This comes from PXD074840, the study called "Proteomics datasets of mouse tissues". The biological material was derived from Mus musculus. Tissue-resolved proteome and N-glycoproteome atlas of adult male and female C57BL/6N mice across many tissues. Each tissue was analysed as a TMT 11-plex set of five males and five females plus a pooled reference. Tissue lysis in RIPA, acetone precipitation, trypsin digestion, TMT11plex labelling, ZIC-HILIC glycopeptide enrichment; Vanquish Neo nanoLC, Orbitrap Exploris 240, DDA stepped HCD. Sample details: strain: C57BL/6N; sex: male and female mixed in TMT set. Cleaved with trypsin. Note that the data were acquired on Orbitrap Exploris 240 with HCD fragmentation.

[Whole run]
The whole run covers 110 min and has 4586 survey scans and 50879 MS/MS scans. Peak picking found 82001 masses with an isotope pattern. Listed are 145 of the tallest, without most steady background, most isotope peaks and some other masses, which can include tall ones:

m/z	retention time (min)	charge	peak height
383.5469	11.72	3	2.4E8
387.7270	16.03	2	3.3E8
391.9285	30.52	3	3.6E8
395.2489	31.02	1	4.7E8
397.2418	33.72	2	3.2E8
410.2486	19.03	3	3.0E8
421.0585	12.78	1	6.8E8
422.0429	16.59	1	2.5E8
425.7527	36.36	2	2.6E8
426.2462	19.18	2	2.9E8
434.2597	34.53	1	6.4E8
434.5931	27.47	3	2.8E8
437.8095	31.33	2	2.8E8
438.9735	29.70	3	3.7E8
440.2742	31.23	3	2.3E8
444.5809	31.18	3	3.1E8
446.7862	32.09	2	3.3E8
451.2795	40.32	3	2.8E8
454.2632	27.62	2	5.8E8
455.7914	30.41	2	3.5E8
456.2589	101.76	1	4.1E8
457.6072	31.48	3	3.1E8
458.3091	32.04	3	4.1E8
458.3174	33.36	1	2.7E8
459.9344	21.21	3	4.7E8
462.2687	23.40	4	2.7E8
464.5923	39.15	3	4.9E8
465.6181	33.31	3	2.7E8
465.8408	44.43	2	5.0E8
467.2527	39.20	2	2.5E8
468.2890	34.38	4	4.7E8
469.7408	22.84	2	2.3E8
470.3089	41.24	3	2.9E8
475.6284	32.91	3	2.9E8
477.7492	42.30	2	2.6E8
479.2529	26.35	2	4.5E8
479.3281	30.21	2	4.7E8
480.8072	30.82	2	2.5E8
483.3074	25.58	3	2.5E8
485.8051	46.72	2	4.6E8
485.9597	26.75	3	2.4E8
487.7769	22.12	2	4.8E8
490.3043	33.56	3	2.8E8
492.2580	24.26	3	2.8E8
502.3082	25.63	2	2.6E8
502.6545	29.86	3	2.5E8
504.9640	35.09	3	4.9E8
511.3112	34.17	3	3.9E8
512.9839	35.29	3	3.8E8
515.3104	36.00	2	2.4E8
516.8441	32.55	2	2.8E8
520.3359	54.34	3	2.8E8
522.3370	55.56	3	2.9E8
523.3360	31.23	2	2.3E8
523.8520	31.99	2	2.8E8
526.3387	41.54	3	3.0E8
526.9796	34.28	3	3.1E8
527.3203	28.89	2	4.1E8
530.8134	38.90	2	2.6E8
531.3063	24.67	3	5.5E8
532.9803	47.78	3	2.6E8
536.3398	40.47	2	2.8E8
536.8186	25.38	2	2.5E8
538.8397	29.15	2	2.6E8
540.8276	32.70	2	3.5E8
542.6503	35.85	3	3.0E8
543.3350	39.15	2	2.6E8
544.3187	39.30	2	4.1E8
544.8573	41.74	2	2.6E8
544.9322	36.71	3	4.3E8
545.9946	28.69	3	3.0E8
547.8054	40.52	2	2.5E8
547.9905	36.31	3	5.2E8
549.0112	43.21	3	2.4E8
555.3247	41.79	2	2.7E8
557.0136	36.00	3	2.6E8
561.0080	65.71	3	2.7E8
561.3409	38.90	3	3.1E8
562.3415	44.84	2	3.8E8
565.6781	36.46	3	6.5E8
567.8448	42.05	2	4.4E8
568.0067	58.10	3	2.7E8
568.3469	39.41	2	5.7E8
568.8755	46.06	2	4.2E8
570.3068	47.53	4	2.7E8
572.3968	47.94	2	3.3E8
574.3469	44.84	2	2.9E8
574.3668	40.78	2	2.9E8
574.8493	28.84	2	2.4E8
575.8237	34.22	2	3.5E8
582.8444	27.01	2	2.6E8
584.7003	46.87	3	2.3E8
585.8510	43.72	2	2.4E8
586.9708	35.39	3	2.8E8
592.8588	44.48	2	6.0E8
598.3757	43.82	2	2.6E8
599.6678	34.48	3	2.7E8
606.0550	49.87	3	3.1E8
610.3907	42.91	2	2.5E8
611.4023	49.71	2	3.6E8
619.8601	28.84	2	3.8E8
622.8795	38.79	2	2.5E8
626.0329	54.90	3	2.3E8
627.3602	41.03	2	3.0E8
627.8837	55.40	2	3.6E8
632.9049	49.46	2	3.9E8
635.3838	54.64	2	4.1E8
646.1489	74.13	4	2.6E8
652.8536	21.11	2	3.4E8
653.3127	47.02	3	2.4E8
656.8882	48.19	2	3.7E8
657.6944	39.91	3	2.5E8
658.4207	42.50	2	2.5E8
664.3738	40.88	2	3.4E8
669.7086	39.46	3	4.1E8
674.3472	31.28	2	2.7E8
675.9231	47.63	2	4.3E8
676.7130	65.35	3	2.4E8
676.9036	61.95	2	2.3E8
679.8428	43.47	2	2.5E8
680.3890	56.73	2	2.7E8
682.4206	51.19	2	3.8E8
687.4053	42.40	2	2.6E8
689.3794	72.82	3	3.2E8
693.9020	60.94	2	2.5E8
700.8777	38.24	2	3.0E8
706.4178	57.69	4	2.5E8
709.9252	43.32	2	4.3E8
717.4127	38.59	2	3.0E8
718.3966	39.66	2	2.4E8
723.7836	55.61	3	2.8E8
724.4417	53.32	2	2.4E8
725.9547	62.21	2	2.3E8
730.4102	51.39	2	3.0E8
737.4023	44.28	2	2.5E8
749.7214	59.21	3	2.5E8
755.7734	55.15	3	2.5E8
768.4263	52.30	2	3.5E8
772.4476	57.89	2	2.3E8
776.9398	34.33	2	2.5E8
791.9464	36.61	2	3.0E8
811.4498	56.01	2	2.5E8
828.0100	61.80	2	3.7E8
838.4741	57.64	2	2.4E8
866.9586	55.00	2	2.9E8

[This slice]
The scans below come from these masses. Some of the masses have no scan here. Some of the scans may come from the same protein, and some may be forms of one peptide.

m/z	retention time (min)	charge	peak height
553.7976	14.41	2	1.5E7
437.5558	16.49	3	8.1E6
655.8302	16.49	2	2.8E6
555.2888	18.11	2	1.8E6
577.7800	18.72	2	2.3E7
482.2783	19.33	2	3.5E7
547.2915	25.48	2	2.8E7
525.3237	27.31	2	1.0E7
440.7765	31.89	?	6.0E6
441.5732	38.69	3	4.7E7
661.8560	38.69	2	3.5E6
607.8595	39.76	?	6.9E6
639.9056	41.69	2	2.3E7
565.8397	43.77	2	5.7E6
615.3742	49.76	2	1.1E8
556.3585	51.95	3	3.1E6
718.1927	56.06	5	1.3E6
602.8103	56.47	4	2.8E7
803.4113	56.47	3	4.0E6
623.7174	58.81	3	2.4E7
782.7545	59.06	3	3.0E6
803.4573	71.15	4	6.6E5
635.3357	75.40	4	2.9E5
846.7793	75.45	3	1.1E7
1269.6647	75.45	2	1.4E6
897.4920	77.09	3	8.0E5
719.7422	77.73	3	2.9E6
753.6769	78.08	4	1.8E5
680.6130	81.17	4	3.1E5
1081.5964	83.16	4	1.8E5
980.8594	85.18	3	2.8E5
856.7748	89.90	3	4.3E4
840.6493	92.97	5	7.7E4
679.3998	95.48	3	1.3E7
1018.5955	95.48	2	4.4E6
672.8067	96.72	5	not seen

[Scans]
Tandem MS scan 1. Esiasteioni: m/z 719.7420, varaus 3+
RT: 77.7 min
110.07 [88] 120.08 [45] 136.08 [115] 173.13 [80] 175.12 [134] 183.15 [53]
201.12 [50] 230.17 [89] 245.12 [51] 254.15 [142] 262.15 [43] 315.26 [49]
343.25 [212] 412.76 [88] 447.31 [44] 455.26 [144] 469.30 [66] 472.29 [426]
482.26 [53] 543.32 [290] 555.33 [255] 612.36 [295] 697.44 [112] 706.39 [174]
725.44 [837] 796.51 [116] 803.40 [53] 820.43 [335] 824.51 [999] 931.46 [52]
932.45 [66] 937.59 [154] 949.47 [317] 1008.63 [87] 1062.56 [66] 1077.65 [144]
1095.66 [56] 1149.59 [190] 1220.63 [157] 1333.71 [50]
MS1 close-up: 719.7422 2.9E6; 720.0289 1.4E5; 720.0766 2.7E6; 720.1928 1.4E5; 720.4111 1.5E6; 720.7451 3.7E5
Match: [+229.1629]-LPN[+0.9840]GLVIASLENYAPLSR (confidence 98%)
Annotated peaks:
- 824.51: b_6
- 725.44: b_5
- 472.29: y_4
- 820.43: y_7
- 949.47: y_8
- 612.36: b_4
- 543.32: y_5
- 555.33: b_3
- 343.25: b_1
- 1149.59: y_10
- 706.39: y_6
- 1220.63: y_11
- 937.59: b_7
- 455.26: y_4-NH3
- 1077.65: b_9-H2O
- 175.12: y_1
- 796.51: a_6
- 136.08: Imm-Y
- 697.44: a_5
- 230.17: whole tag
- 1008.63: b_8
- 173.13: int SL-CO
- 1062.56: y_9
- 932.45: y_8-NH3
- 1095.66: b_9
- 482.26: int PN[+0.9840]GLV
- 803.40: y_7-NH3
- 931.46: y_8-H2O
- 245.12: y_2-NH3
- 1333.71: y_12
- 201.12: int SL
- 315.26: a_1
- 262.15: y_2

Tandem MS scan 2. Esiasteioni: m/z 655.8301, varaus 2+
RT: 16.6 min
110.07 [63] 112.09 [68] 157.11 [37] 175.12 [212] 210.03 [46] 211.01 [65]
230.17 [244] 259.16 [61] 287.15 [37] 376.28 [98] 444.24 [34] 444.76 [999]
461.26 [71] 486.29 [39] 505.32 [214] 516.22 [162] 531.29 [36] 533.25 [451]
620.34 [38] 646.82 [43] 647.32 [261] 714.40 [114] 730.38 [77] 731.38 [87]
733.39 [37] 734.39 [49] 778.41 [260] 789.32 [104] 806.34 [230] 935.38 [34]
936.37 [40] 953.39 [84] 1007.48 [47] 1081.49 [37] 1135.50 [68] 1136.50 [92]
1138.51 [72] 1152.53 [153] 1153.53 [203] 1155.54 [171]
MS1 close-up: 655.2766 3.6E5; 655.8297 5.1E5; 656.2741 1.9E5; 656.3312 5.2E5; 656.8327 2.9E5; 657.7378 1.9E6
Match: RFNDGTDEK[+229.1629] (confidence 99%)
Annotated peaks:
- 533.25: b_4
- 647.32: precursor-NH3++
- 778.41: y_5
- 230.17: whole tag
- 806.34: b_7
- 505.32: y_2
- 516.22: b_4-NH3
- 789.32: b_7-NH3
- 376.28: y_1
- 112.09: Imm-R-NH3
- 1007.48: y_7
- 646.82: precursor-H2O++
- 620.34: y_3
- 287.15: b_2-NH3
- 935.38: b_8

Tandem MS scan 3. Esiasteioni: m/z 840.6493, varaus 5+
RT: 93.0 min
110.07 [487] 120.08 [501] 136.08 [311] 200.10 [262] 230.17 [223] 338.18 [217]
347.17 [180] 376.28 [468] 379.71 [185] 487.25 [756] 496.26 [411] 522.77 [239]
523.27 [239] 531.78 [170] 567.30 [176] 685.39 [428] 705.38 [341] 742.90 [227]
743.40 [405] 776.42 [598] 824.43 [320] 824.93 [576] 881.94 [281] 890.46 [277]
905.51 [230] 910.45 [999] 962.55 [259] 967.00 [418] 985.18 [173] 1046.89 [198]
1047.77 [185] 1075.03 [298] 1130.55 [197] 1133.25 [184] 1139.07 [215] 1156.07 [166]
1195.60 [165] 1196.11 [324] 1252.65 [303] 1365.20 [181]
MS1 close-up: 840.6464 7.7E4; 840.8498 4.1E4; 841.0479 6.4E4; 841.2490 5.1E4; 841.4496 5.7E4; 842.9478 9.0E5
Match: [+229.1629]-LTC[+57.0215]TANTAALLISHLLQSEIGDYDETLDREHLK[+229.1629] (confidence 90%)
Annotated peaks:
- 910.45: y_13++
- 776.42: b_5
- 824.93: y_11++ iso1
- 110.07: Imm-H
- 376.28: y_1
- 685.39: y_9++
- 967.00: y_14++
- 743.40: y_10++ iso1
- 705.38: b_4
- 1196.11: y_18++ iso1
- 824.43: y_11++
- 136.08: Imm-Y
- 1252.65: y_31+++
- 1075.03: y_16++
- 881.94: y_12++
- 890.46: b_6
- 905.51: b_15++
- 742.90: y_10++
- 230.17: whole tag
- 338.18: int ISH
- 1139.07: y_17++
- 1130.55: y_17-NH3++
- 985.18: y_23+++
- 1195.60: y_18++

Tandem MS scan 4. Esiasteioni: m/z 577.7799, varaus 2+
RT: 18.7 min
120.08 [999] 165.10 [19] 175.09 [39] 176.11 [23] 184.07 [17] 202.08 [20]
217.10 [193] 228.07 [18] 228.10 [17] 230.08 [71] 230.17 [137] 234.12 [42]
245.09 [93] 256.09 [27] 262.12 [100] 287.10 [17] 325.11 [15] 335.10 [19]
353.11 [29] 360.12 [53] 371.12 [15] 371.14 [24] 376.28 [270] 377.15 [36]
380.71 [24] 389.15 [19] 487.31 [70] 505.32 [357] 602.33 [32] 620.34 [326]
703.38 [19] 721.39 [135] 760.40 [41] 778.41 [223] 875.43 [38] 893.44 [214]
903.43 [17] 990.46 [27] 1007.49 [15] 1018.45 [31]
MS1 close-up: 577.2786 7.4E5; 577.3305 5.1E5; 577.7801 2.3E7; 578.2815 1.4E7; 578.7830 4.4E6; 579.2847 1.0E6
Against scan 2, the neutral mass is about 156.10 Da lighter. Shared peaks include that scan's y_1, y_2, y_3, y_5 and y_7. Moved by the same mass: scan 2's b_4 to 377.15 (b_3 here).
Match: FNDGTDEK[+229.1629] (confidence 99%)
Annotated peaks:
- 120.08: Imm-F
- 505.32: y_2
- 620.34: y_3
- 376.28: y_1
- 778.41: y_5
- 893.44: y_6
- 230.17: whole tag
- 721.39: y_4
- 262.12: b_2
- 245.09: b_2-NH3
- 230.08: int ND
- 487.31: y_2-H2O
- 360.12: b_3-NH3
- 234.12: a_2
- 760.40: y_5-H2O
- 875.43: y_6-H2O
- 377.15: b_3
- 602.33: y_3-H2O
- 990.46: y_7-NH3
- 380.71: y_5-H2O++
- 202.08: int ND-CO
- 703.38: y_4-H2O
- 287.10: int NDG
- 1007.49: y_7

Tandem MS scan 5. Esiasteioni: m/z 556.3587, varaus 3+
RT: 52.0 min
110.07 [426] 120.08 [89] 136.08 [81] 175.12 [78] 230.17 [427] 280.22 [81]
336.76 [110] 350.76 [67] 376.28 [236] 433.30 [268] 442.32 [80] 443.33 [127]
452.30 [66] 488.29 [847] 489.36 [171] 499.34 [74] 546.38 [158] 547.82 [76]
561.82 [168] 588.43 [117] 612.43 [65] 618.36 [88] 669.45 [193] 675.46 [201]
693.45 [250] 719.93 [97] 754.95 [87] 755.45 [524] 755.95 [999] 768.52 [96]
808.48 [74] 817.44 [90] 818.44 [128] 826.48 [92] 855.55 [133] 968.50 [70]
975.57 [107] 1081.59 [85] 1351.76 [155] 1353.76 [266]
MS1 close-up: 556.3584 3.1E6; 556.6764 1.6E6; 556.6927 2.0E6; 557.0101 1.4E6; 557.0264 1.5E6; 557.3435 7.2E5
Match: [+229.1629]-LVGLGVSHSVLK[+229.1629] (confidence 99%)
Annotated peaks:
- 230.17: whole tag
- 110.07: Imm-H
- 376.28: y_1
- 675.46: y_4
- 669.45: b_5
- 489.36: y_2
- 855.55: b_7
- 588.43: y_3
- 768.52: b_6
- 442.32: b_2
- 499.34: b_3
- 612.43: b_4

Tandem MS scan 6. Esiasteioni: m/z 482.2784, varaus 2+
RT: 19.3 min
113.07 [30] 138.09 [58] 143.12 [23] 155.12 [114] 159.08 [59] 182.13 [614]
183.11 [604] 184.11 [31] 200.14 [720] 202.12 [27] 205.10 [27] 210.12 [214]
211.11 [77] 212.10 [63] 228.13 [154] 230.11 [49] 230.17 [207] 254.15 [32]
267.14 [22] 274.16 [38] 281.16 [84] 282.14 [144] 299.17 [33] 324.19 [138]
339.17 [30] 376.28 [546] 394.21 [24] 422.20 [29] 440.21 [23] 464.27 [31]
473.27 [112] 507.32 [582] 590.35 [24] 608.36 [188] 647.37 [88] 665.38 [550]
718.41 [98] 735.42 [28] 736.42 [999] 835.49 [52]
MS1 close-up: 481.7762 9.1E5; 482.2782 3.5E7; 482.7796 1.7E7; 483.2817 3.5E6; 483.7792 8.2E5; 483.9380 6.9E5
Match: QVAGTMK[+229.1629] (confidence 99%)
Annotated peaks:
- 736.42: y_5
- 200.14: a_2
- 507.32: y_2
- 665.38: y_4
- 376.28: y_1
- 210.12: b_2-H2O
- 230.17: whole tag
- 608.36: y_3
- 228.13: b_2
- 282.14: b_3-NH3
- 324.19: y_4-H2O++
- 473.27: precursor-H2O++
- 718.41: y_5-H2O
- 647.37: y_4-H2O
- 281.16: b_3-H2O
- 211.11: b_2-NH3
- 212.10: int AGT-H2O
- 159.08: int GT
- 835.49: y_6
- 230.11: int AGT
- 299.17: b_3
- 339.17: b_4-NH3
- 590.35: y_3-H2O
- 440.21: b_5-NH3

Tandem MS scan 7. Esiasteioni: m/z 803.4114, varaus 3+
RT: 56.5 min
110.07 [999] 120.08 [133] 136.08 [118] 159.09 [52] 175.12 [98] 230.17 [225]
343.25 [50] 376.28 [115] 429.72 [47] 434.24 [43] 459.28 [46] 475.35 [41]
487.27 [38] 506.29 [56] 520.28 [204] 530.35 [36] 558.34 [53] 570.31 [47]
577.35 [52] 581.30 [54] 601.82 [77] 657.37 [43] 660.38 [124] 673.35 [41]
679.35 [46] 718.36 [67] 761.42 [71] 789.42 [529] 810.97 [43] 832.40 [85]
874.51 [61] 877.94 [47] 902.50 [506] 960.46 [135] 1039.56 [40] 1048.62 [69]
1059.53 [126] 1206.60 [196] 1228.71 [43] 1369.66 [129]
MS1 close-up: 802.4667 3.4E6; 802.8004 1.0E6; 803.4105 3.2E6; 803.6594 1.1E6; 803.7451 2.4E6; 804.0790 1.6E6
Match: [+229.1629]-ITSEELHYFVQNHFTSAR (confidence 99%)
Annotated peaks:
- 110.07: Imm-H
- 789.42: b_5
- 902.50: b_6
- 230.17: whole tag
- 520.28: b_7++
- 1206.60: y_10
- 960.46: y_8
- 120.08: Imm-F
- 1369.66: y_11
- 1059.53: y_9
- 660.38: b_4
- 136.08: Imm-Y
- 175.12: y_1
- 832.40: y_7
- 601.82: b_8++
- 761.42: a_5
- 718.36: y_6
- 874.51: a_6
- 581.30: y_5
- 343.25: b_1
- 434.24: y_4
- 1039.56: b_7

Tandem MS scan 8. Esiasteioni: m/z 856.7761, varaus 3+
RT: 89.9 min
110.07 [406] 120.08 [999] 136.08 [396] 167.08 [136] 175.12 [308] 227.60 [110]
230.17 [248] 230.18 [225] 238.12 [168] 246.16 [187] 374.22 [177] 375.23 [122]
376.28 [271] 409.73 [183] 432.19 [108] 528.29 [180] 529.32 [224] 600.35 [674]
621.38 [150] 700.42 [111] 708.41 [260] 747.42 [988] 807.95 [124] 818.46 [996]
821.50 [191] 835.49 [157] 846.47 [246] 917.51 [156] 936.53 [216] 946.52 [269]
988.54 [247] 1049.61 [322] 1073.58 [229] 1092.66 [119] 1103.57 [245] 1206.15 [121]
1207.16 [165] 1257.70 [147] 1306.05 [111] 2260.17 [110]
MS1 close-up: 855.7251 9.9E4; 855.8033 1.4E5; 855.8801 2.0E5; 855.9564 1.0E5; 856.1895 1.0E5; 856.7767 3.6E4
Match: [+229.1629]-EVAAFAQFGSDLDAATQQ[+0.9840]LLSR (confidence 50%); or [+229.1629]-EVAAFAQFGSDLDAATQ[+0.9840]QLLSR (confidence 45%)
Annotated peaks (best match):
- 120.08: Imm-F
- 818.46: b_6
- 747.42: b_5
- 600.35: b_4
- 175.12: y_1
- 946.52: b_7
- 230.17: whole tag
- 988.54: y_9
- 846.47: y_7
- 1103.57: y_10
- 529.32: b_3
- 917.51: y_8
- 375.23: y_3

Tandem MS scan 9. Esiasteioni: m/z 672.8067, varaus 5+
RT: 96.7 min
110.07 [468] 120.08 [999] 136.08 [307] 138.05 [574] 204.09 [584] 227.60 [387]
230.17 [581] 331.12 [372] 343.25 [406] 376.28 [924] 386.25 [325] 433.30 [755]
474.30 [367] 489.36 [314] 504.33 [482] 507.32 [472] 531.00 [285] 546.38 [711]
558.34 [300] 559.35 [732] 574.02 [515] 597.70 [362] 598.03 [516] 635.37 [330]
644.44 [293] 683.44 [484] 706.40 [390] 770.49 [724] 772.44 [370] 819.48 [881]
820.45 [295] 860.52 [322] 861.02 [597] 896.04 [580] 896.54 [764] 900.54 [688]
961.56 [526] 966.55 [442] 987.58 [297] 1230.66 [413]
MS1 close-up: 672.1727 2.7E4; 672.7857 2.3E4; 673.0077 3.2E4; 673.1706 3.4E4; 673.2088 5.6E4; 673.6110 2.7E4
Match: [+229.1629]-K[+229.1629]K[+229.1629]QNSFVAEAMLLMATILHLGK[+229.1629] (confidence 90%)
Annotated peaks:
- 120.08: Imm-F
- 376.28: y_1
- 896.54: b_10++ iso1
- 433.30: y_2
- 546.38: y_3
- 861.02: b_9++ iso1
- 230.17: whole tag
- 896.04: b_10++
- 961.56: b_11++
- 598.03: b_10+++ iso1
- 574.02: b_9+++
- 683.44: y_4
- 507.32: b_7+++
- 110.07: Imm-H
- 474.30: b_6+++
- 597.70: b_10+++
- 860.52: b_9++
- 531.00: b_8+++

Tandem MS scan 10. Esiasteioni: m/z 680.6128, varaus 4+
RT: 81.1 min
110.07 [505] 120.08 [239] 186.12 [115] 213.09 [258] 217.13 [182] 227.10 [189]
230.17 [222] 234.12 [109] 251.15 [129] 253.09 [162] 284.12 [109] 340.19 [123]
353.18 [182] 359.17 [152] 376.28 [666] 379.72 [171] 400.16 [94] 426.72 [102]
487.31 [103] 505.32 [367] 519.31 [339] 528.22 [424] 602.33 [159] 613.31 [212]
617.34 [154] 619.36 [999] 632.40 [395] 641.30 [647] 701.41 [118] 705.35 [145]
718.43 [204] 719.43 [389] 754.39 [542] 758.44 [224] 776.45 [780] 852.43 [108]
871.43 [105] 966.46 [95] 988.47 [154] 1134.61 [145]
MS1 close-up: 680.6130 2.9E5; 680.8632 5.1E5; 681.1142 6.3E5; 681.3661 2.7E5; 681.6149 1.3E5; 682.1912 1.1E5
Match: NFEHLIPDAPELIHDFLVNEK[+229.1629] (confidence 90%)
Annotated peaks:
- 619.36: y_3
- 376.28: y_1
- 641.30: b_5
- 754.39: b_6
- 110.07: Imm-H
- 528.22: b_4
- 505.32: y_2
- 213.09: int PD
- 120.08: Imm-F
- 230.17: whole tag
- 613.31: a_5
- 718.43: y_4
- 227.10: int PE
- 253.09: int HD
- 602.33: y_3-NH3
- 705.35: int PELIHD
- 251.15: int HL
- 340.19: int PEL
- 701.41: y_4-NH3
- 284.12: int PDA
- 234.12: a_2
- 871.43: b_15++
- 487.31: y_2-H2O
- 966.46: b_8
- 400.16: int HDF

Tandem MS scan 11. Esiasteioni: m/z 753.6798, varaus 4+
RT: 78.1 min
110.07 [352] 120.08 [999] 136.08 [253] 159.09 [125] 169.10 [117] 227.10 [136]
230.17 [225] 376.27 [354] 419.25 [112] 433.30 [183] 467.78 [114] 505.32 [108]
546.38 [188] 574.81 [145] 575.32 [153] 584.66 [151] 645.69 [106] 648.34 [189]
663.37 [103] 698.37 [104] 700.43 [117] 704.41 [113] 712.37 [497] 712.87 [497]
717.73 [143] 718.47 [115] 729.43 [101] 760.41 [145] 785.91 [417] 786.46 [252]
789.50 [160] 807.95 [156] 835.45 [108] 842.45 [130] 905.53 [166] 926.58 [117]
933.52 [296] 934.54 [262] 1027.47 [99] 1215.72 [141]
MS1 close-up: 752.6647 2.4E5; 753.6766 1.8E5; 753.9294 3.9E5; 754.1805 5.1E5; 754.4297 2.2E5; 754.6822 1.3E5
Match: [+229.1629]-K[+229.1629]GSQEC[+57.0215]FQFILPALPHAIDLLR (confidence 90%)
Annotated peaks:
- 120.08: Imm-F
- 712.37: b_8++
- 712.87: b_8++ iso1
- 785.91: b_9++
- 110.07: Imm-H
- 934.54: y_8
- 786.46: y_14-NH3++
- 230.17: whole tag
- 648.34: b_7++
- 574.81: b_6++
- 1215.72: y_11
- 842.45: b_10++
- 169.10: int PA
- 700.43: y_6
- 467.78: y_8++
- 419.25: y_7++

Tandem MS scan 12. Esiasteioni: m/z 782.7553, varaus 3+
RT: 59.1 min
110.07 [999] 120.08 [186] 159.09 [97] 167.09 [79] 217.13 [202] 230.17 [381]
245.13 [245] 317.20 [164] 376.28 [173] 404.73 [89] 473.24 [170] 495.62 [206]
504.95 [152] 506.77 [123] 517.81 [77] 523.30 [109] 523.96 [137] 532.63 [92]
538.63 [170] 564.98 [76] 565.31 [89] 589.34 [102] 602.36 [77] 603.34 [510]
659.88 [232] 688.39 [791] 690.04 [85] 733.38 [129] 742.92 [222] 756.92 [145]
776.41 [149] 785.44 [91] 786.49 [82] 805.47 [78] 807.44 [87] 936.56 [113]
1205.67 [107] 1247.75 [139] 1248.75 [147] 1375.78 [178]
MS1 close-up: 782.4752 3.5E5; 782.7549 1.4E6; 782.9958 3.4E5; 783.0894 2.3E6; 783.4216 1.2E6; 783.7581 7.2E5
Match: [+229.1629]-K[+229.1629]SMAASGNLGHTPFLDEL (confidence 90%)
Annotated peaks:
- 110.07: Imm-H
- 688.39: b_10++
- 603.34: b_8++
- 230.17: whole tag
- 245.13: int PF
- 659.88: b_9++
- 217.13: int PF-CO
- 120.08: Imm-F
- 1375.78: b_10
- 473.24: int PFLD
- 756.92: b_11++
- 733.38: y_6
- 1205.67: b_8
- 807.44: b_12++
- 517.81: b_6++

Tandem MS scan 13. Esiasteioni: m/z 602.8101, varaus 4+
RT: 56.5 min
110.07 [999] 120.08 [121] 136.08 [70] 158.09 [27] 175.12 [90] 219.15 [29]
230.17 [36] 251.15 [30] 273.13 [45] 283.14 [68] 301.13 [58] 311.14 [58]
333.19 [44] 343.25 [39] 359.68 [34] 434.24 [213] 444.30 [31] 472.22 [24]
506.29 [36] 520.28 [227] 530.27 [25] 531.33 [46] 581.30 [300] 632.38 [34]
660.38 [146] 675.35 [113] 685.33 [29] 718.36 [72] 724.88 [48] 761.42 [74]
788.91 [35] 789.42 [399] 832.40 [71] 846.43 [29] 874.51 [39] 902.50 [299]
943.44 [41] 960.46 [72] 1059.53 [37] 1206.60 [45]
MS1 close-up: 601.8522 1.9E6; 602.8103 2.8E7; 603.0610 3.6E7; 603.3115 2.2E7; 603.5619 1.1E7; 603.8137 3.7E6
Same neutral mass as scan 7, in a different charge state and at about the same time. Shared peaks include that scan's y_1, y_4, y_5, y_6, y_7, y_8, y_9 and y_10.
Match: [+229.1629]-ITSEELHYFVQNHFTSAR (confidence 99%)
Annotated peaks:
- 110.07: Imm-H
- 789.42: b_5
- 581.30: y_5
- 902.50: b_6
- 520.28: b_7++
- 434.24: y_4
- 660.38: b_4
- 120.08: Imm-F
- 675.35: b_9++
- 175.12: y_1
- 761.42: a_5
- 718.36: y_6
- 960.46: y_8
- 832.40: y_7
- 136.08: Imm-Y
- 283.14: int YF-CO
- 301.13: int HY
- 311.14: int YF
- 724.88: b_10++
- 531.33: b_3
- 273.13: int HY-CO
- 1206.60: y_10
- 333.19: y_3
- 943.44: y_8-NH3
- 343.25: b_1
- 874.51: a_6
- 1059.53: y_9
- 230.17: whole tag
- 788.91: b_11++
- 632.38: a_4
- 359.68: y_6++
- 444.30: b_2
- 251.15: int LH
- 685.33: y_11++
- 158.09: y_1-NH3
- 530.27: y_9++
- 472.22: y_8-NH3++

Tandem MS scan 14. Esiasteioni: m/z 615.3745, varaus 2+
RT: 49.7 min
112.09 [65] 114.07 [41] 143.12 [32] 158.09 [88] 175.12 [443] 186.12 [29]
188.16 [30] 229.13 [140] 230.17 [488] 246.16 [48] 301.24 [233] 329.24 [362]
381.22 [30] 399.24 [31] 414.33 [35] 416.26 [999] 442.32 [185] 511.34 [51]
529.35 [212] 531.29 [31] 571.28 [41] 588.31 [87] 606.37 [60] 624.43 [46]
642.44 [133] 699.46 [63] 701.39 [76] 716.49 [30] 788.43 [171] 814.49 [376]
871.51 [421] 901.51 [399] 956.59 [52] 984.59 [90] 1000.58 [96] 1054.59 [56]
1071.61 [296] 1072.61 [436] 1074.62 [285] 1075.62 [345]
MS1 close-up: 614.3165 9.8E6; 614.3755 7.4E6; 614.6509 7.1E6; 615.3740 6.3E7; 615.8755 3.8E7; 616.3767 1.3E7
Match: [+229.1629]-VLSIGDGIAR (confidence 99%)
Annotated peaks:
- 416.26: y_4
- 230.17: whole tag
- 175.12: y_1
- 871.51: b_7
- 901.51: y_9
- 814.49: b_6
- 329.24: b_1
- 301.24: a_1
- 529.35: b_3
- 442.32: b_2
- 788.43: y_8
- 229.13: y_2-NH3
- 642.44: b_4
- 984.59: b_8
- 158.09: y_1-NH3
- 588.31: y_6
- 701.39: y_7
- 112.09: Imm-R-NH3
- 699.46: b_5
- 606.37: precursor-H2O++
- 956.59: a_8
- 511.34: b_3-H2O
- 246.16: y_2
- 624.43: b_4-H2O
- 571.28: y_6-NH3
- 414.33: a_2
- 399.24: y_4-NH3
- 531.29: y_5

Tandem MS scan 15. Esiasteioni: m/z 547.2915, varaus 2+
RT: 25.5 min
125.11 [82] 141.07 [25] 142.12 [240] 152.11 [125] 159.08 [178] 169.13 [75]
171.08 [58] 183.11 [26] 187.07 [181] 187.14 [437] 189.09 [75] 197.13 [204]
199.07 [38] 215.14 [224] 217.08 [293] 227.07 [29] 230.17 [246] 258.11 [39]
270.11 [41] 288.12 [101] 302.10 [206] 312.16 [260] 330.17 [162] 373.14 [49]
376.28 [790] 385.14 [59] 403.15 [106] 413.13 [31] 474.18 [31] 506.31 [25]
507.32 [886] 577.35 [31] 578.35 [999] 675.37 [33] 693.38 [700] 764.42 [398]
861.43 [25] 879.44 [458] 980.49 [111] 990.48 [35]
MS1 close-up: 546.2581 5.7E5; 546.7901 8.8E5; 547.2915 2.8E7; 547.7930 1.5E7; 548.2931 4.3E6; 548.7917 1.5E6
Match: LTDADAMK[+229.1629] (confidence 99%)
Annotated peaks:
- 578.35: y_3
- 507.32: y_2
- 376.28: y_1
- 693.38: y_4
- 879.44: y_6
- 187.14: a_2
- 764.42: y_5
- 217.08: int TD
- 312.16: b_3-H2O
- 230.17: whole tag
- 215.14: b_2
- 302.10: int DAD
- 197.13: b_2-H2O
- 187.07: int DA
- 159.08: int DA-CO
- 330.17: b_3
- 980.49: y_7
- 403.15: int TDAD
- 288.12: int TDA
- 189.09: int TD-CO
- 373.14: int DADA
- 270.11: int TDA-H2O
- 258.11: int ADA
- 199.07: int TD-H2O
- 675.37: y_4-H2O
- 861.43: y_6-H2O

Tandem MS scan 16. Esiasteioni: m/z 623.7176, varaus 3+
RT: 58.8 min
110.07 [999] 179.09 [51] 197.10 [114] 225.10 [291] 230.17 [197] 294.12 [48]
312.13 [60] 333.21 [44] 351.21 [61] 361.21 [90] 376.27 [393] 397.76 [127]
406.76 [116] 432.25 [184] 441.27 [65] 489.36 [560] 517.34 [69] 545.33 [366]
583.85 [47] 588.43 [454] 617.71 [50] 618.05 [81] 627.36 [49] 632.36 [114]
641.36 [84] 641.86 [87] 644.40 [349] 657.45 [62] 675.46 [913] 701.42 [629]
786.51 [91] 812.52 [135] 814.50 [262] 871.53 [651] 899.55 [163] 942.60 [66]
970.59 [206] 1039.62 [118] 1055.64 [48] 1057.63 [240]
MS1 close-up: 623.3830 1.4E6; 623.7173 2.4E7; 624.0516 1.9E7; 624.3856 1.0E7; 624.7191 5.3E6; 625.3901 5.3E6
Relative to scan 5, this peptide measures about 202.08 Da heavier. Shared peaks include that scan's y_1, y_2, y_3 and y_4. Moved by the same mass: scan 5's b_2 to 644.40 (b_4 here), b_3 to 701.42 (b_5 here), b_4 to 814.50 (b_6 here), b_5 to 871.53 (b_7 here), b_6 to 970.59 (b_8 here).
Match: [+229.1629]-MALVGLGVSHSVLK[+229.1629] (confidence 99%)
Annotated peaks:
- 110.07: Imm-H
- 675.46: y_4
- 871.53: b_7
- 701.42: b_5
- 489.36: y_2
- 588.43: y_3
- 376.27: y_1
- 545.33: b_3
- 644.40: b_4
- 225.10: int SH
- 814.50: b_6
- 1057.63: b_9
- 970.59: b_8
- 230.17: whole tag
- 432.25: b_2
- 899.55: y_6
- 812.52: y_5
- 397.76: y_5-H2O++
- 1039.62: b_9-H2O
- 406.76: y_5++
- 632.36: b_11-H2O++
- 197.10: int SH-CO
- 786.51: a_6
- 361.21: b_1
- 641.86: b_11++ iso1
- 641.36: b_11++
- 618.05: precursor-NH3+++
- 517.34: a_3
- 942.60: a_8
- 441.27: y_6-H2O++
- 657.45: y_4-H2O
- 312.13: int SHS
- 617.71: precursor-H2O+++
- 294.12: int SHS-H2O
- 1055.64: y_8
- 333.21: a_1

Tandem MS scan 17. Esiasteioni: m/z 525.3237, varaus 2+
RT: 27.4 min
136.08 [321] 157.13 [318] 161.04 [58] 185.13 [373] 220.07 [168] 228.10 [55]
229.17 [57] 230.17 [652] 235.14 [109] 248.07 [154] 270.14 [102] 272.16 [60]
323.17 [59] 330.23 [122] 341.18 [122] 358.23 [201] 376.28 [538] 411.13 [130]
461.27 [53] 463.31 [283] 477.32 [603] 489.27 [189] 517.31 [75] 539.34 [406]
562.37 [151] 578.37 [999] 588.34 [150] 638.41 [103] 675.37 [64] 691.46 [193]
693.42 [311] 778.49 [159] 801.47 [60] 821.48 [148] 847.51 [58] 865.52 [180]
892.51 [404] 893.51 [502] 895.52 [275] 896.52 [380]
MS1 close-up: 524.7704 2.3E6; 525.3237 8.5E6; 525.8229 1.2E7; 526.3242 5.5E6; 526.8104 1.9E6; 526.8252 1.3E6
Match: LASSLTTK[+229.1629] (confidence 99%)
Annotated peaks:
- 578.37: y_3
- 230.17: whole tag
- 477.32: y_2
- 376.28: y_1
- 185.13: b_2
- 157.13: a_2
- 691.46: y_4
- 865.52: y_6
- 778.49: y_5
- 341.18: b_4-H2O
- 272.16: b_3
- 847.51: y_6-H2O

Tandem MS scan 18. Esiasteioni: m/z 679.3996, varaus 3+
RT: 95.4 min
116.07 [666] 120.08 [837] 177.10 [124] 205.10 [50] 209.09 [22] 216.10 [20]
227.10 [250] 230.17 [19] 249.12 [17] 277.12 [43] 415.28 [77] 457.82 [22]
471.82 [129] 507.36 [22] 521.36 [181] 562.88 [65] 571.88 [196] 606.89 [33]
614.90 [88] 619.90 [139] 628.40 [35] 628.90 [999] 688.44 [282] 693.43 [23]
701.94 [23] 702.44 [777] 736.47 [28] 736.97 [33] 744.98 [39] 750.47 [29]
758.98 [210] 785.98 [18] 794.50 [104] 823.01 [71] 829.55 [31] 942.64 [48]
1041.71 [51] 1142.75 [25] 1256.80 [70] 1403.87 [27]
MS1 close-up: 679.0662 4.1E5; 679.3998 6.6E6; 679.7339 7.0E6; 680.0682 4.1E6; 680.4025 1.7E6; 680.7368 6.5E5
Match: [+229.1629]-LK[+229.1629]EIVTNFLAGFEP (confidence 99%)
Annotated peaks:
- 628.90: b_7++
- 120.08: Imm-F
- 702.44: b_8++
- 116.07: y_1
- 227.10: y_2-H2O
- 758.98: b_9++
- 571.88: b_6++
- 521.36: b_5++
- 619.90: b_7-H2O++
- 471.82: b_4++
- 177.10: int GF-CO
- 794.50: b_10++
- 415.28: b_3++
- 823.01: b_11++
- 1256.80: b_7
- 562.88: b_6-H2O++
- 1041.71: b_5
- 205.10: int GF
- 942.64: b_4
- 277.12: int FE
- 829.55: b_3
- 750.47: b_9-NH3++
- 1403.87: b_8
- 1142.75: b_6
- 693.43: b_8-H2O++
- 216.10: int TN
- 230.17: whole tag
- 785.98: b_10-NH3++
- 249.12: int FE-CO

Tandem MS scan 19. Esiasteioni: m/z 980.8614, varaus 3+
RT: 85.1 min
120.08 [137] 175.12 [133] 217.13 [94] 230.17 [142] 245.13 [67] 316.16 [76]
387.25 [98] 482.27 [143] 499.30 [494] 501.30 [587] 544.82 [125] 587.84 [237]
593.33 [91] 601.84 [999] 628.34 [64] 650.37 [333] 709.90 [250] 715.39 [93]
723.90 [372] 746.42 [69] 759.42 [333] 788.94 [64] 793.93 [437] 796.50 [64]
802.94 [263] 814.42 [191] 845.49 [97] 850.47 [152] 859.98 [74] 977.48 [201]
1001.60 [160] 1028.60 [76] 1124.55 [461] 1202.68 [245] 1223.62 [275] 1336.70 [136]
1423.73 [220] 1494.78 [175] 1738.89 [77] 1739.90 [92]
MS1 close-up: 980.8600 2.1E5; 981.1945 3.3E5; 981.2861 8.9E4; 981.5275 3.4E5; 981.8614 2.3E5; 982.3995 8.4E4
Match: [+229.1629]-GK[+229.1629]ELDSNPFASLVFYWEPLNR (confidence 99%)
Annotated peaks:
- 601.84: b_7++
- 501.30: b_5++
- 499.30: y_4
- 1124.55: y_8
- 793.93: b_11-H2O++
- 723.90: b_9++
- 650.37: b_8++
- 759.42: b_10++
- 1223.62: y_9
- 802.94: b_11++
- 1202.68: b_7
- 1423.73: y_11
- 977.48: y_7
- 814.42: y_6
- 1494.78: y_12
- 1001.60: b_5
- 850.47: b_12-H2O++
- 482.27: y_4-NH3
- 230.17: whole tag
- 120.08: Imm-F
- 1336.70: y_10
- 175.12: y_1
- 544.82: b_6++
- 387.25: b_3++
- 217.13: int PF-CO
- 715.39: b_9-NH3++
- 1739.90: y_14 iso1
- 593.33: b_7-NH3++
- 1738.89: y_14
- 316.16: int PFA
- 245.13: int PF
- 628.34: y_5

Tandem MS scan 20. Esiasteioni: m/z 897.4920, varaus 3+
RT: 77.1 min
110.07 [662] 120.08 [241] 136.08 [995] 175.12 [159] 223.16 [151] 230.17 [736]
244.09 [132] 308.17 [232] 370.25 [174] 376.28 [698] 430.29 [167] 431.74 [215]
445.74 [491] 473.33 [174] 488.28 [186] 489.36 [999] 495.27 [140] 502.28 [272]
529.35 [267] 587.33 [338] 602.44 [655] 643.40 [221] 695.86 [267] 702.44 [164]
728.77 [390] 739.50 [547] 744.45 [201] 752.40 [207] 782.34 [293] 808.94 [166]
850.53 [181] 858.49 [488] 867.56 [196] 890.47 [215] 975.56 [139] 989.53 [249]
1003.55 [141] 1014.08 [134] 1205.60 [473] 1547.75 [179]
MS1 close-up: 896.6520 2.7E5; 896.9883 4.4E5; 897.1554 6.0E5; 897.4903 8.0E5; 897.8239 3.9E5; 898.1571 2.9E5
Match: [+229.1629]-VTVNTNMTDLNDYLQHILK[+229.1629] (confidence 99%)
Annotated peaks:
- 489.36: y_2
- 136.08: Imm-Y
- 230.17: whole tag
- 376.28: y_1
- 110.07: Imm-H
- 602.44: y_3
- 739.50: y_4
- 858.49: b_6
- 1205.60: b_9
- 529.35: b_3
- 989.53: b_7
- 643.40: b_4
- 744.45: b_5
- 867.56: y_5
- 850.53: y_5-NH3
- 1547.75: b_12
- 370.25: y_4++
- 430.29: b_2

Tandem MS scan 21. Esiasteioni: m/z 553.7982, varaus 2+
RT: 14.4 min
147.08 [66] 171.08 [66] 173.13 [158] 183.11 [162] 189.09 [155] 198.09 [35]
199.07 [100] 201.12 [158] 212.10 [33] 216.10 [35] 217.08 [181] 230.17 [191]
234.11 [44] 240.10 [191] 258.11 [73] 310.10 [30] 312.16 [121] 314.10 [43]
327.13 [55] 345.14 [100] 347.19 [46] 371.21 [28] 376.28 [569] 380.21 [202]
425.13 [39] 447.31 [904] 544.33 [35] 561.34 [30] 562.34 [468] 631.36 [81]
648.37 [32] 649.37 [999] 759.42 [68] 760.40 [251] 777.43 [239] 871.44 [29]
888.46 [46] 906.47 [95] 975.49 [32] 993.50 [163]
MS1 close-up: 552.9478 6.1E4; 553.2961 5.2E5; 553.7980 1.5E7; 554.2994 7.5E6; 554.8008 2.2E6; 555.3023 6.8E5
Match: ISEQSDAK[+229.1629] (confidence 99%)
Annotated peaks:
- 649.37: y_4
- 447.31: y_2
- 376.28: y_1
- 562.34: y_3
- 760.40: y_5-NH3
- 777.43: y_5
- 380.21: y_5-H2O++
- 240.10: int EQ-H2O
- 230.17: whole tag
- 217.08: int SE
- 993.50: y_7
- 183.11: b_2-H2O
- 201.12: b_2
- 173.13: a_2
- 189.09: int SE-CO
- 312.16: b_3-H2O
- 199.07: int SE-H2O
- 345.14: int SEQ
- 906.47: y_6
- 631.36: y_4-H2O
- 258.11: int EQ
- 759.42: y_5-H2O
- 327.13: int SEQ-H2O
- 888.46: y_6-H2O
- 198.09: int QS-H2O
- 216.10: int QS
- 544.33: y_3-H2O
- 975.49: y_7-H2O

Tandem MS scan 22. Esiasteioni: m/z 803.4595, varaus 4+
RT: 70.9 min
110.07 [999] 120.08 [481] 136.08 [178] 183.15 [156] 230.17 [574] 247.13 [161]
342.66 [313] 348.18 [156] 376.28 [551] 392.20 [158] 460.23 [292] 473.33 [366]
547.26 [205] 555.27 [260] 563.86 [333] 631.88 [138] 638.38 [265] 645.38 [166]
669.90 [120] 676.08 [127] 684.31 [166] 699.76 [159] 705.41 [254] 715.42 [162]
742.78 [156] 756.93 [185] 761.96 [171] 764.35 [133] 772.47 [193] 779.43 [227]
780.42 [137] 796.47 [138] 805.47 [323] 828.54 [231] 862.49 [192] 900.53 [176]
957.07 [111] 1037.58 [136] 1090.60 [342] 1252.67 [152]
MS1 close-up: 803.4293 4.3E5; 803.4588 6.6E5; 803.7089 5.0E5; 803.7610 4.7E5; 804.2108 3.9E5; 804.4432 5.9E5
Match: [+229.1629]-ITK[+229.1629]FENAFLSHVISQHQSLLGNIR (confidence 90%)
Annotated peaks:
- 110.07: Imm-H
- 230.17: whole tag
- 120.08: Imm-F
- 805.47: b_10++
- 705.41: b_8++
- 772.47: y_7
- 900.53: y_8
- 761.96: b_9++
- 1252.67: y_11
- 631.88: b_7++
- 796.47: b_10-H2O++
- 1037.58: y_9

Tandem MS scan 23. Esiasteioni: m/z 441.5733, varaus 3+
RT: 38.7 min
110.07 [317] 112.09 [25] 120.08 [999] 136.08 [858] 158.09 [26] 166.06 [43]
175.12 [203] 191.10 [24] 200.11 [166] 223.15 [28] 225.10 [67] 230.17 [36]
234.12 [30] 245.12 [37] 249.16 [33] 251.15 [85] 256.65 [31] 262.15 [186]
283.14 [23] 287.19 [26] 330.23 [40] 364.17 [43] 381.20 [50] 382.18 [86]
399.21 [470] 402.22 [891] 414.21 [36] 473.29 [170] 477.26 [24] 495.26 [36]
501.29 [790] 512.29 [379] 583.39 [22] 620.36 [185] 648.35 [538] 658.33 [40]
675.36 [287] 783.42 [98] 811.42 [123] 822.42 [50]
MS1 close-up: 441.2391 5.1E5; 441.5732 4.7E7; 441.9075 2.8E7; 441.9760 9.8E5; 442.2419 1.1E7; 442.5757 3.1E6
Match: [+229.1629]-GDVFYLHSR (confidence 99%)
Annotated peaks:
- 120.08: Imm-F
- 402.22: b_2
- 136.08: Imm-Y
- 501.29: b_3
- 648.35: b_4
- 399.21: y_3
- 512.29: y_4
- 110.07: Imm-H
- 675.36: y_5
- 175.12: y_1
- 262.15: y_2
- 620.36: a_4
- 473.29: a_3
- 200.11: y_3++
- 811.42: b_5
- 783.42: a_5
- 382.18: y_3-NH3
- 251.15: int LH
- 225.10: int HS
- 822.42: y_6
- 381.20: y_3-H2O
- 658.33: y_5-NH3
- 245.12: y_2-NH3
- 495.26: y_4-NH3
- 230.17: whole tag
- 414.21: int YLH
- 256.65: y_4++
- 223.15: int LH-CO
- 158.09: y_1-NH3
- 287.19: b_1
- 112.09: Imm-R-NH3
- 191.10: y_3-H2O++

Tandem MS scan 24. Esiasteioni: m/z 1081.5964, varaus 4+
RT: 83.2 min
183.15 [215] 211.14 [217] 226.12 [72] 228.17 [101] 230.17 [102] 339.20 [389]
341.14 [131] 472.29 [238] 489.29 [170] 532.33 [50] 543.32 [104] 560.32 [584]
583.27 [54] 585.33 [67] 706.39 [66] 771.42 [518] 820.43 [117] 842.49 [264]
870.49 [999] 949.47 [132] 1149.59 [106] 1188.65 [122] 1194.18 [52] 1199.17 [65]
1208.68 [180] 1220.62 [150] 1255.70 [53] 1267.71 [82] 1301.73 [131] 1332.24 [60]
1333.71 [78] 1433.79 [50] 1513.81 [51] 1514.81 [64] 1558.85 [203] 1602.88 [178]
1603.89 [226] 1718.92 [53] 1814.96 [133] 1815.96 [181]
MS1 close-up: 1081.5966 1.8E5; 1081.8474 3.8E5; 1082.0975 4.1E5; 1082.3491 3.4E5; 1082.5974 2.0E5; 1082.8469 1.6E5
Against scan 1, the neutral mass is about 2166.15 Da heavier. Shared peaks include that scan's y_4, y_5, y_6, y_7, y_8, y_10, y_11 and y_12.
Match: [+229.1629]-TSAAPGGVPLQPQDLEFTK[+229.1629]LPN[+0.9840]GLVIASLENYAPLSR (confidence 85%)
Annotated peaks:
- 870.49: b_8
- 560.32: b_4
- 771.42: b_7
- 339.20: int PLQ
- 842.49: a_8
- 472.29: y_4
- 1603.89: y_15 iso1
- 211.14: int PL
- 183.15: int PL-CO
- 1815.96: y_17 iso1
- 1208.68: b_11
- 1602.88: y_15
- 489.29: b_3
- 1220.62: y_11
- 1814.96: y_17
- 949.47: y_8
- 341.14: int PQD
- 820.43: y_7
- 1149.59: y_10
- 543.32: y_5
- 230.17: whole tag
- 1333.71: y_12
- 226.12: int QP
- 706.39: y_6
- 583.27: int PQDLE
- 1718.92: y_29-NH3++
- 1433.79: b_13
- 532.33: a_4

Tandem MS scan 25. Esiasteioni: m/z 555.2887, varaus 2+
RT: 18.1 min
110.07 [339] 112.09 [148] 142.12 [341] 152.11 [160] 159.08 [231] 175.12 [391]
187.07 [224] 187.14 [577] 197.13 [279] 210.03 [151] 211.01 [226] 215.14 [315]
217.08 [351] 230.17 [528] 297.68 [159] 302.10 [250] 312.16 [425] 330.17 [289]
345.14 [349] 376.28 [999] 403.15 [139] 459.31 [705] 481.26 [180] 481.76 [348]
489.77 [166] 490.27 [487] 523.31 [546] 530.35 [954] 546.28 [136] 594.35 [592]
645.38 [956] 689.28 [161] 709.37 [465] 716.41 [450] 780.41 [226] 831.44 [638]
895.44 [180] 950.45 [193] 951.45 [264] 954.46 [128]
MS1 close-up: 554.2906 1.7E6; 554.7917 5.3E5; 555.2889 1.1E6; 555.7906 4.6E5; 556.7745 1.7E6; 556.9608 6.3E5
Relative to scan 15, this peptide measures about 15.99 Da heavier. The peaks in common include that scan's b_2, b_3 and y_1. Shifted by that mass: that scan's y_2 to 523.31, y_3 to 594.35, y_4 to 709.37, y_5 to 780.41, y_6 to 895.44.
Match: LTDADAM[+15.9949]K[+229.1629] (confidence 99%)
Annotated peaks:
- 376.28: y_1
- 645.38: y_4-CH4SO
- 530.35: y_3-CH4SO
- 459.31: y_2-CH4SO
- 831.44: y_6-CH4SO
- 594.35: y_3
- 187.14: a_2
- 523.31: y_2
- 230.17: whole tag
- 709.37: y_4
- 716.41: y_5-CH4SO
- 312.16: b_3-H2O
- 215.14: b_2
- 330.17: b_3
- 197.13: b_2-H2O
- 302.10: int DAD
- 780.41: y_5
- 895.44: y_6
- 403.15: int TDAD
- 546.28: precursor-H2O++

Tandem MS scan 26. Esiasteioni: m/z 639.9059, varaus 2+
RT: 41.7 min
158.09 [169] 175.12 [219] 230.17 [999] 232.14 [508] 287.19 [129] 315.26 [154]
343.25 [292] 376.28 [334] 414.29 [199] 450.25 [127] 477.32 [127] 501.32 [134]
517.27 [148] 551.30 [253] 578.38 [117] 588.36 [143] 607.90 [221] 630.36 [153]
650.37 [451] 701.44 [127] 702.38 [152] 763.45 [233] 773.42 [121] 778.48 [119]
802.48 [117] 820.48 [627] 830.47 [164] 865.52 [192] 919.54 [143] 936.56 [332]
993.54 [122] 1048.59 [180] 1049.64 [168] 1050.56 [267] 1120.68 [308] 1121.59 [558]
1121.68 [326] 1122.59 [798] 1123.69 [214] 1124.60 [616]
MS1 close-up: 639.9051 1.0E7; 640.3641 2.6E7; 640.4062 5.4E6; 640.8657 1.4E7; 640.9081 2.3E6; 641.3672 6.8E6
Relative to scan 17, this peptide measures about 229.16 Da heavier. Shared peaks include scan 17's y_1, y_2, y_3, y_5 and y_6. Shifted by that mass: that scan's b_2 to 414.29, b_3 to 501.32.
Match: [+229.1629]-LASSLTTK[+229.1629] (confidence 99%)
Annotated peaks:
- 230.17: whole tag
- 376.28: y_1
- 936.56: y_7
- 343.25: b_1
- 414.29: b_2
- 865.52: y_6
- 315.26: a_1
- 588.36: b_4
- 501.32: b_3
- 701.44: b_5
- 477.32: y_2
- 778.48: y_5
- 578.38: y_3
- 802.48: b_6
Another precursor seems to contribute: [+229.1629]-GYTVLGVEGR (2+, m/z 640.36): y_1 175.12, y_2 232.14, b_2 450.25, y_5 517.27, b_3 551.30, y_6 630.36, b_4 650.37, b_5 763.45, b_6 820.48, y_8 830.47, b_7 919.54, y_9 993.54, b_8 1048.59

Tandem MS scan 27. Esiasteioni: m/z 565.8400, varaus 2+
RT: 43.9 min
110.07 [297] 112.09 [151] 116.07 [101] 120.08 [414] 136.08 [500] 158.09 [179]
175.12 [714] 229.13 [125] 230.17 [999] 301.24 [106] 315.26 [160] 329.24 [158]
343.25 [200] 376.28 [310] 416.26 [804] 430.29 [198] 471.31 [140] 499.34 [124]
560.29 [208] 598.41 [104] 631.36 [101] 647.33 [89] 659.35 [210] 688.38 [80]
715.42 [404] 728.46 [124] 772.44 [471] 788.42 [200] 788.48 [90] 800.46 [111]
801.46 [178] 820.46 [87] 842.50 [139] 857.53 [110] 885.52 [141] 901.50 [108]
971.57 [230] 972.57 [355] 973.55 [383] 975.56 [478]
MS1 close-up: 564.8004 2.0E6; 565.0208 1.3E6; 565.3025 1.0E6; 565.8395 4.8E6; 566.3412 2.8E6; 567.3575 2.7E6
Relative to scan 14, the neutral mass is about 99.07 Da lighter. Shared peaks include that scan's y_1, y_4 and y_8. Moved by the same mass: scan 14's b_2 to 343.25 (b_1 here), b_3 to 430.29 (b_2 here), b_6 to 715.42 (b_5 here), b_7 to 772.44 (b_6 here), b_8 to 885.52 (b_7 here).
Match: [+229.1629]-LSIGDGIAR (confidence 99%)
Annotated peaks:
- 230.17: whole tag
- 416.26: y_4
- 175.12: y_1
- 772.44: b_6
- 715.42: b_5
- 343.25: b_1
- 788.42: y_8
- 430.29: b_2
- 158.09: y_1-NH3
- 315.26: a_1
- 112.09: Imm-R-NH3
- 885.52: b_7
- 229.13: y_2-NH3
- 857.53: a_7

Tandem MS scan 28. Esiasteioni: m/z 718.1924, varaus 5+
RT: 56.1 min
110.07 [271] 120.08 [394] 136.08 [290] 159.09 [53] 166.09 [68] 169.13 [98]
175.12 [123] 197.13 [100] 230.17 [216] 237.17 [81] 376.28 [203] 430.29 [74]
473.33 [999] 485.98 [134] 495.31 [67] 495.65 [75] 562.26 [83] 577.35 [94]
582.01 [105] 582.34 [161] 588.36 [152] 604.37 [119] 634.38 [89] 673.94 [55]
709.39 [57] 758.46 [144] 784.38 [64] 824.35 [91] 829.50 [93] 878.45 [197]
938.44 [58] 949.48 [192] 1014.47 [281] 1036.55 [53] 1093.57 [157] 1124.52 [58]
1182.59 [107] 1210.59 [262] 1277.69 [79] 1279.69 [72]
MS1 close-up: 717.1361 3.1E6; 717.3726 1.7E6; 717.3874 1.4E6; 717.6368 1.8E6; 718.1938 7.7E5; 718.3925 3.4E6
Match: [+229.1629]-SIFGEDALANVSIEK[+229.1629]PVHQGPDAAVTGHIR (confidence 90%)
Annotated peaks:
- 120.08: Imm-F
- 110.07: Imm-H
- 230.17: whole tag
- 878.45: b_6
- 949.48: b_7
- 1093.57: y_11
- 175.12: y_1
- 577.35: b_3
- 634.38: b_4
- 430.29: b_2
- 1036.55: y_10

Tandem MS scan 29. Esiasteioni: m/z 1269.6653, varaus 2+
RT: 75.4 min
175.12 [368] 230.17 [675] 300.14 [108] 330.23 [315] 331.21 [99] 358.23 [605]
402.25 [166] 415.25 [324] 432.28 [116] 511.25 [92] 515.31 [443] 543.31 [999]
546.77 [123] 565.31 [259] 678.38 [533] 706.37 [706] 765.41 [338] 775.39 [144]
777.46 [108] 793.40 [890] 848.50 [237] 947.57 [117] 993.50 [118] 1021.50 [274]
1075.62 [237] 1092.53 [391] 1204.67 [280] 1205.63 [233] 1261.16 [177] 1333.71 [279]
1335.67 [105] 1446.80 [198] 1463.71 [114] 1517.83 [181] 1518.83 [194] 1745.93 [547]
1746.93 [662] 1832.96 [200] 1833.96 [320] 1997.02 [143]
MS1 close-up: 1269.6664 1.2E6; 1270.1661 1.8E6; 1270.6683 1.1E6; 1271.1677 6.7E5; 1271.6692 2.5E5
Match: [+229.1629]-QGQYSPMAIEEQVAVIYAGVR (confidence 99%)
Annotated peaks:
- 543.31: b_3
- 793.40: b_5
- 706.37: b_4
- 230.17: whole tag
- 1746.93: y_16 iso1
- 358.23: b_1
- 1745.93: y_16
- 678.38: a_4
- 515.31: a_3
- 1092.53: b_8
- 175.12: y_1
- 765.41: a_5
- 415.25: b_2
- 1833.96: y_17 iso1
- 330.23: a_1
- 1204.67: y_11
- 1333.71: y_12
- 1021.50: b_7
- 565.31: y_5
- 1075.62: y_10
- 848.50: y_8
- 1205.63: b_9
- 1832.96: y_17
- 1446.80: y_13
- 1518.83: y_14 iso1
- 1517.83: y_14
- 1261.16: precursor-NH3++
- 402.25: y_4
- 775.39: b_5-H2O
- 993.50: a_7
- 947.57: y_9
- 1463.71: b_11
- 777.46: y_7
- 300.14: int PMA
- 331.21: y_3

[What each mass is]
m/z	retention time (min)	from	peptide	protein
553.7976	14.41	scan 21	ISEQSDAK[+229.1629]	Atp5f1a
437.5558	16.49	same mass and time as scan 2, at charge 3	RFNDGTDEK[+229.1629]	Atp5f1a
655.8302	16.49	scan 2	RFNDGTDEK[+229.1629]	Atp5f1a
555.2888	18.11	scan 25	LTDADAM[+15.9949]K[+229.1629]	Atp5f1a
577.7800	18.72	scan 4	FNDGTDEK[+229.1629]	Atp5f1a
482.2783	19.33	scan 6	QVAGTMK[+229.1629]	Atp5f1a
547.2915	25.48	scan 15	LTDADAMK[+229.1629]	Atp5f1a
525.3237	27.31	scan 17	LASSLTTK[+229.1629]	Uqcrc2
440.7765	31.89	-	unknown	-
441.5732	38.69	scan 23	[+229.1629]-GDVFYLHSR	Atp5f1a
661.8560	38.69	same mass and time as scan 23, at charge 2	[+229.1629]-GDVFYLHSR	Atp5f1a
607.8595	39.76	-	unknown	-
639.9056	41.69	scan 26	[+229.1629]-LASSLTTK[+229.1629]	Uqcrc2
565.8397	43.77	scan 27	[+229.1629]-LSIGDGIAR	Atp5f1a
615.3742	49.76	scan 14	[+229.1629]-VLSIGDGIAR	Atp5f1a
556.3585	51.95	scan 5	[+229.1629]-LVGLGVSHSVLK[+229.1629]	Uqcrc2
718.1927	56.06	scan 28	[+229.1629]-SIFGEDALANVSIEK[+229.1629]PVHQGPDAAVTGHIR	Copb1
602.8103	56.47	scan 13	[+229.1629]-ITSEELHYFVQNHFTSAR	Uqcrc2
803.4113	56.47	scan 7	[+229.1629]-ITSEELHYFVQNHFTSAR	Uqcrc2
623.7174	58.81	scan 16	[+229.1629]-MALVGLGVSHSVLK[+229.1629]	Uqcrc2
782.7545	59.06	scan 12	[+229.1629]-K[+229.1629]SMAASGNLGHTPFLDEL	Uqcrc2
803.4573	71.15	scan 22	[+229.1629]-ITK[+229.1629]FENAFLSHVISQHQSLLGNIR	Atp5f1a
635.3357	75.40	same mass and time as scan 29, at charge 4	[+229.1629]-QGQYSPMAIEEQVAVIYAGVR	Atp5f1a
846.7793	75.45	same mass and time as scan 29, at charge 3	[+229.1629]-QGQYSPMAIEEQVAVIYAGVR	Atp5f1a
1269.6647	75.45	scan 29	[+229.1629]-QGQYSPMAIEEQVAVIYAGVR	Atp5f1a
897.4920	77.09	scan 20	[+229.1629]-VTVNTNMTDLNDYLQHILK[+229.1629]	Copb1
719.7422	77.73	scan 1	[+229.1629]-LPN[+0.9840]GLVIASLENYAPLSR	Uqcrc2
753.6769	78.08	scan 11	[+229.1629]-K[+229.1629]GSQEC[+57.0215]FQFILPALPHAIDLLR	Gphn
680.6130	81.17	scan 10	NFEHLIPDAPELIHDFLVNEK[+229.1629]	Copb1
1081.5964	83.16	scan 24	[+229.1629]-TSAAPGGVPLQPQDLEFTK[+229.1629]LPN[+0.9840]GLVIASLENYAPLSR	Uqcrc2
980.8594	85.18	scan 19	[+229.1629]-GK[+229.1629]ELDSNPFASLVFYWEPLNR	Pnpo
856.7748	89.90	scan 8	[+229.1629]-EVAAFAQFGSDLDAATQQ[+0.9840]LLSR (site uncertain)	Atp5f1a
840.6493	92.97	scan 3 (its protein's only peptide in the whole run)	[+229.1629]-LTC[+57.0215]TANTAALLISHLLQSEIGDYDETLDREHLK[+229.1629]	Farp2 (rests on one peptide)
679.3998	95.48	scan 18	[+229.1629]-LK[+229.1629]EIVTNFLAGFEP	Atp5f1a
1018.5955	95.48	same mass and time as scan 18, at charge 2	[+229.1629]-LK[+229.1629]EIVTNFLAGFEP	Atp5f1a
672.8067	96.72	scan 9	[+229.1629]-K[+229.1629]K[+229.1629]QNSFVAEAMLLMATILHLGK[+229.1629]	Copb1

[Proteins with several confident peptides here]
- Scans 1, 5, 7, 12, 13, 16, 17, 24 and 26: 7 peptides of Cytochrome b-c1 complex subunit 2, mitochondrial (Uqcrc2, Q9DB77). These scans cover residues 24-60, 85-92, 200-231 and 436-453 of its 453 residues.
- Scans 2, 4, 6, 8, 14, 15, 18, 21, 22, 23, 25, 27 and 29: 12 peptides of ATP synthase F(1) complex subunit alpha, mitochondrial (Atp5f1a, Q03265). These scans cover residues 74-83, 231-239, 263-270, 339-347, 428-434, 442-463, 473-493, 504-527 and 532-553 of its 553 residues.
- Scans 9, 10, 20 and 28: 4 peptides of Coatomer subunit beta (Copb1, Q9JIF7). These scans cover residues 165-185, 576-597, 853-871 and 899-928 of its 953 residues.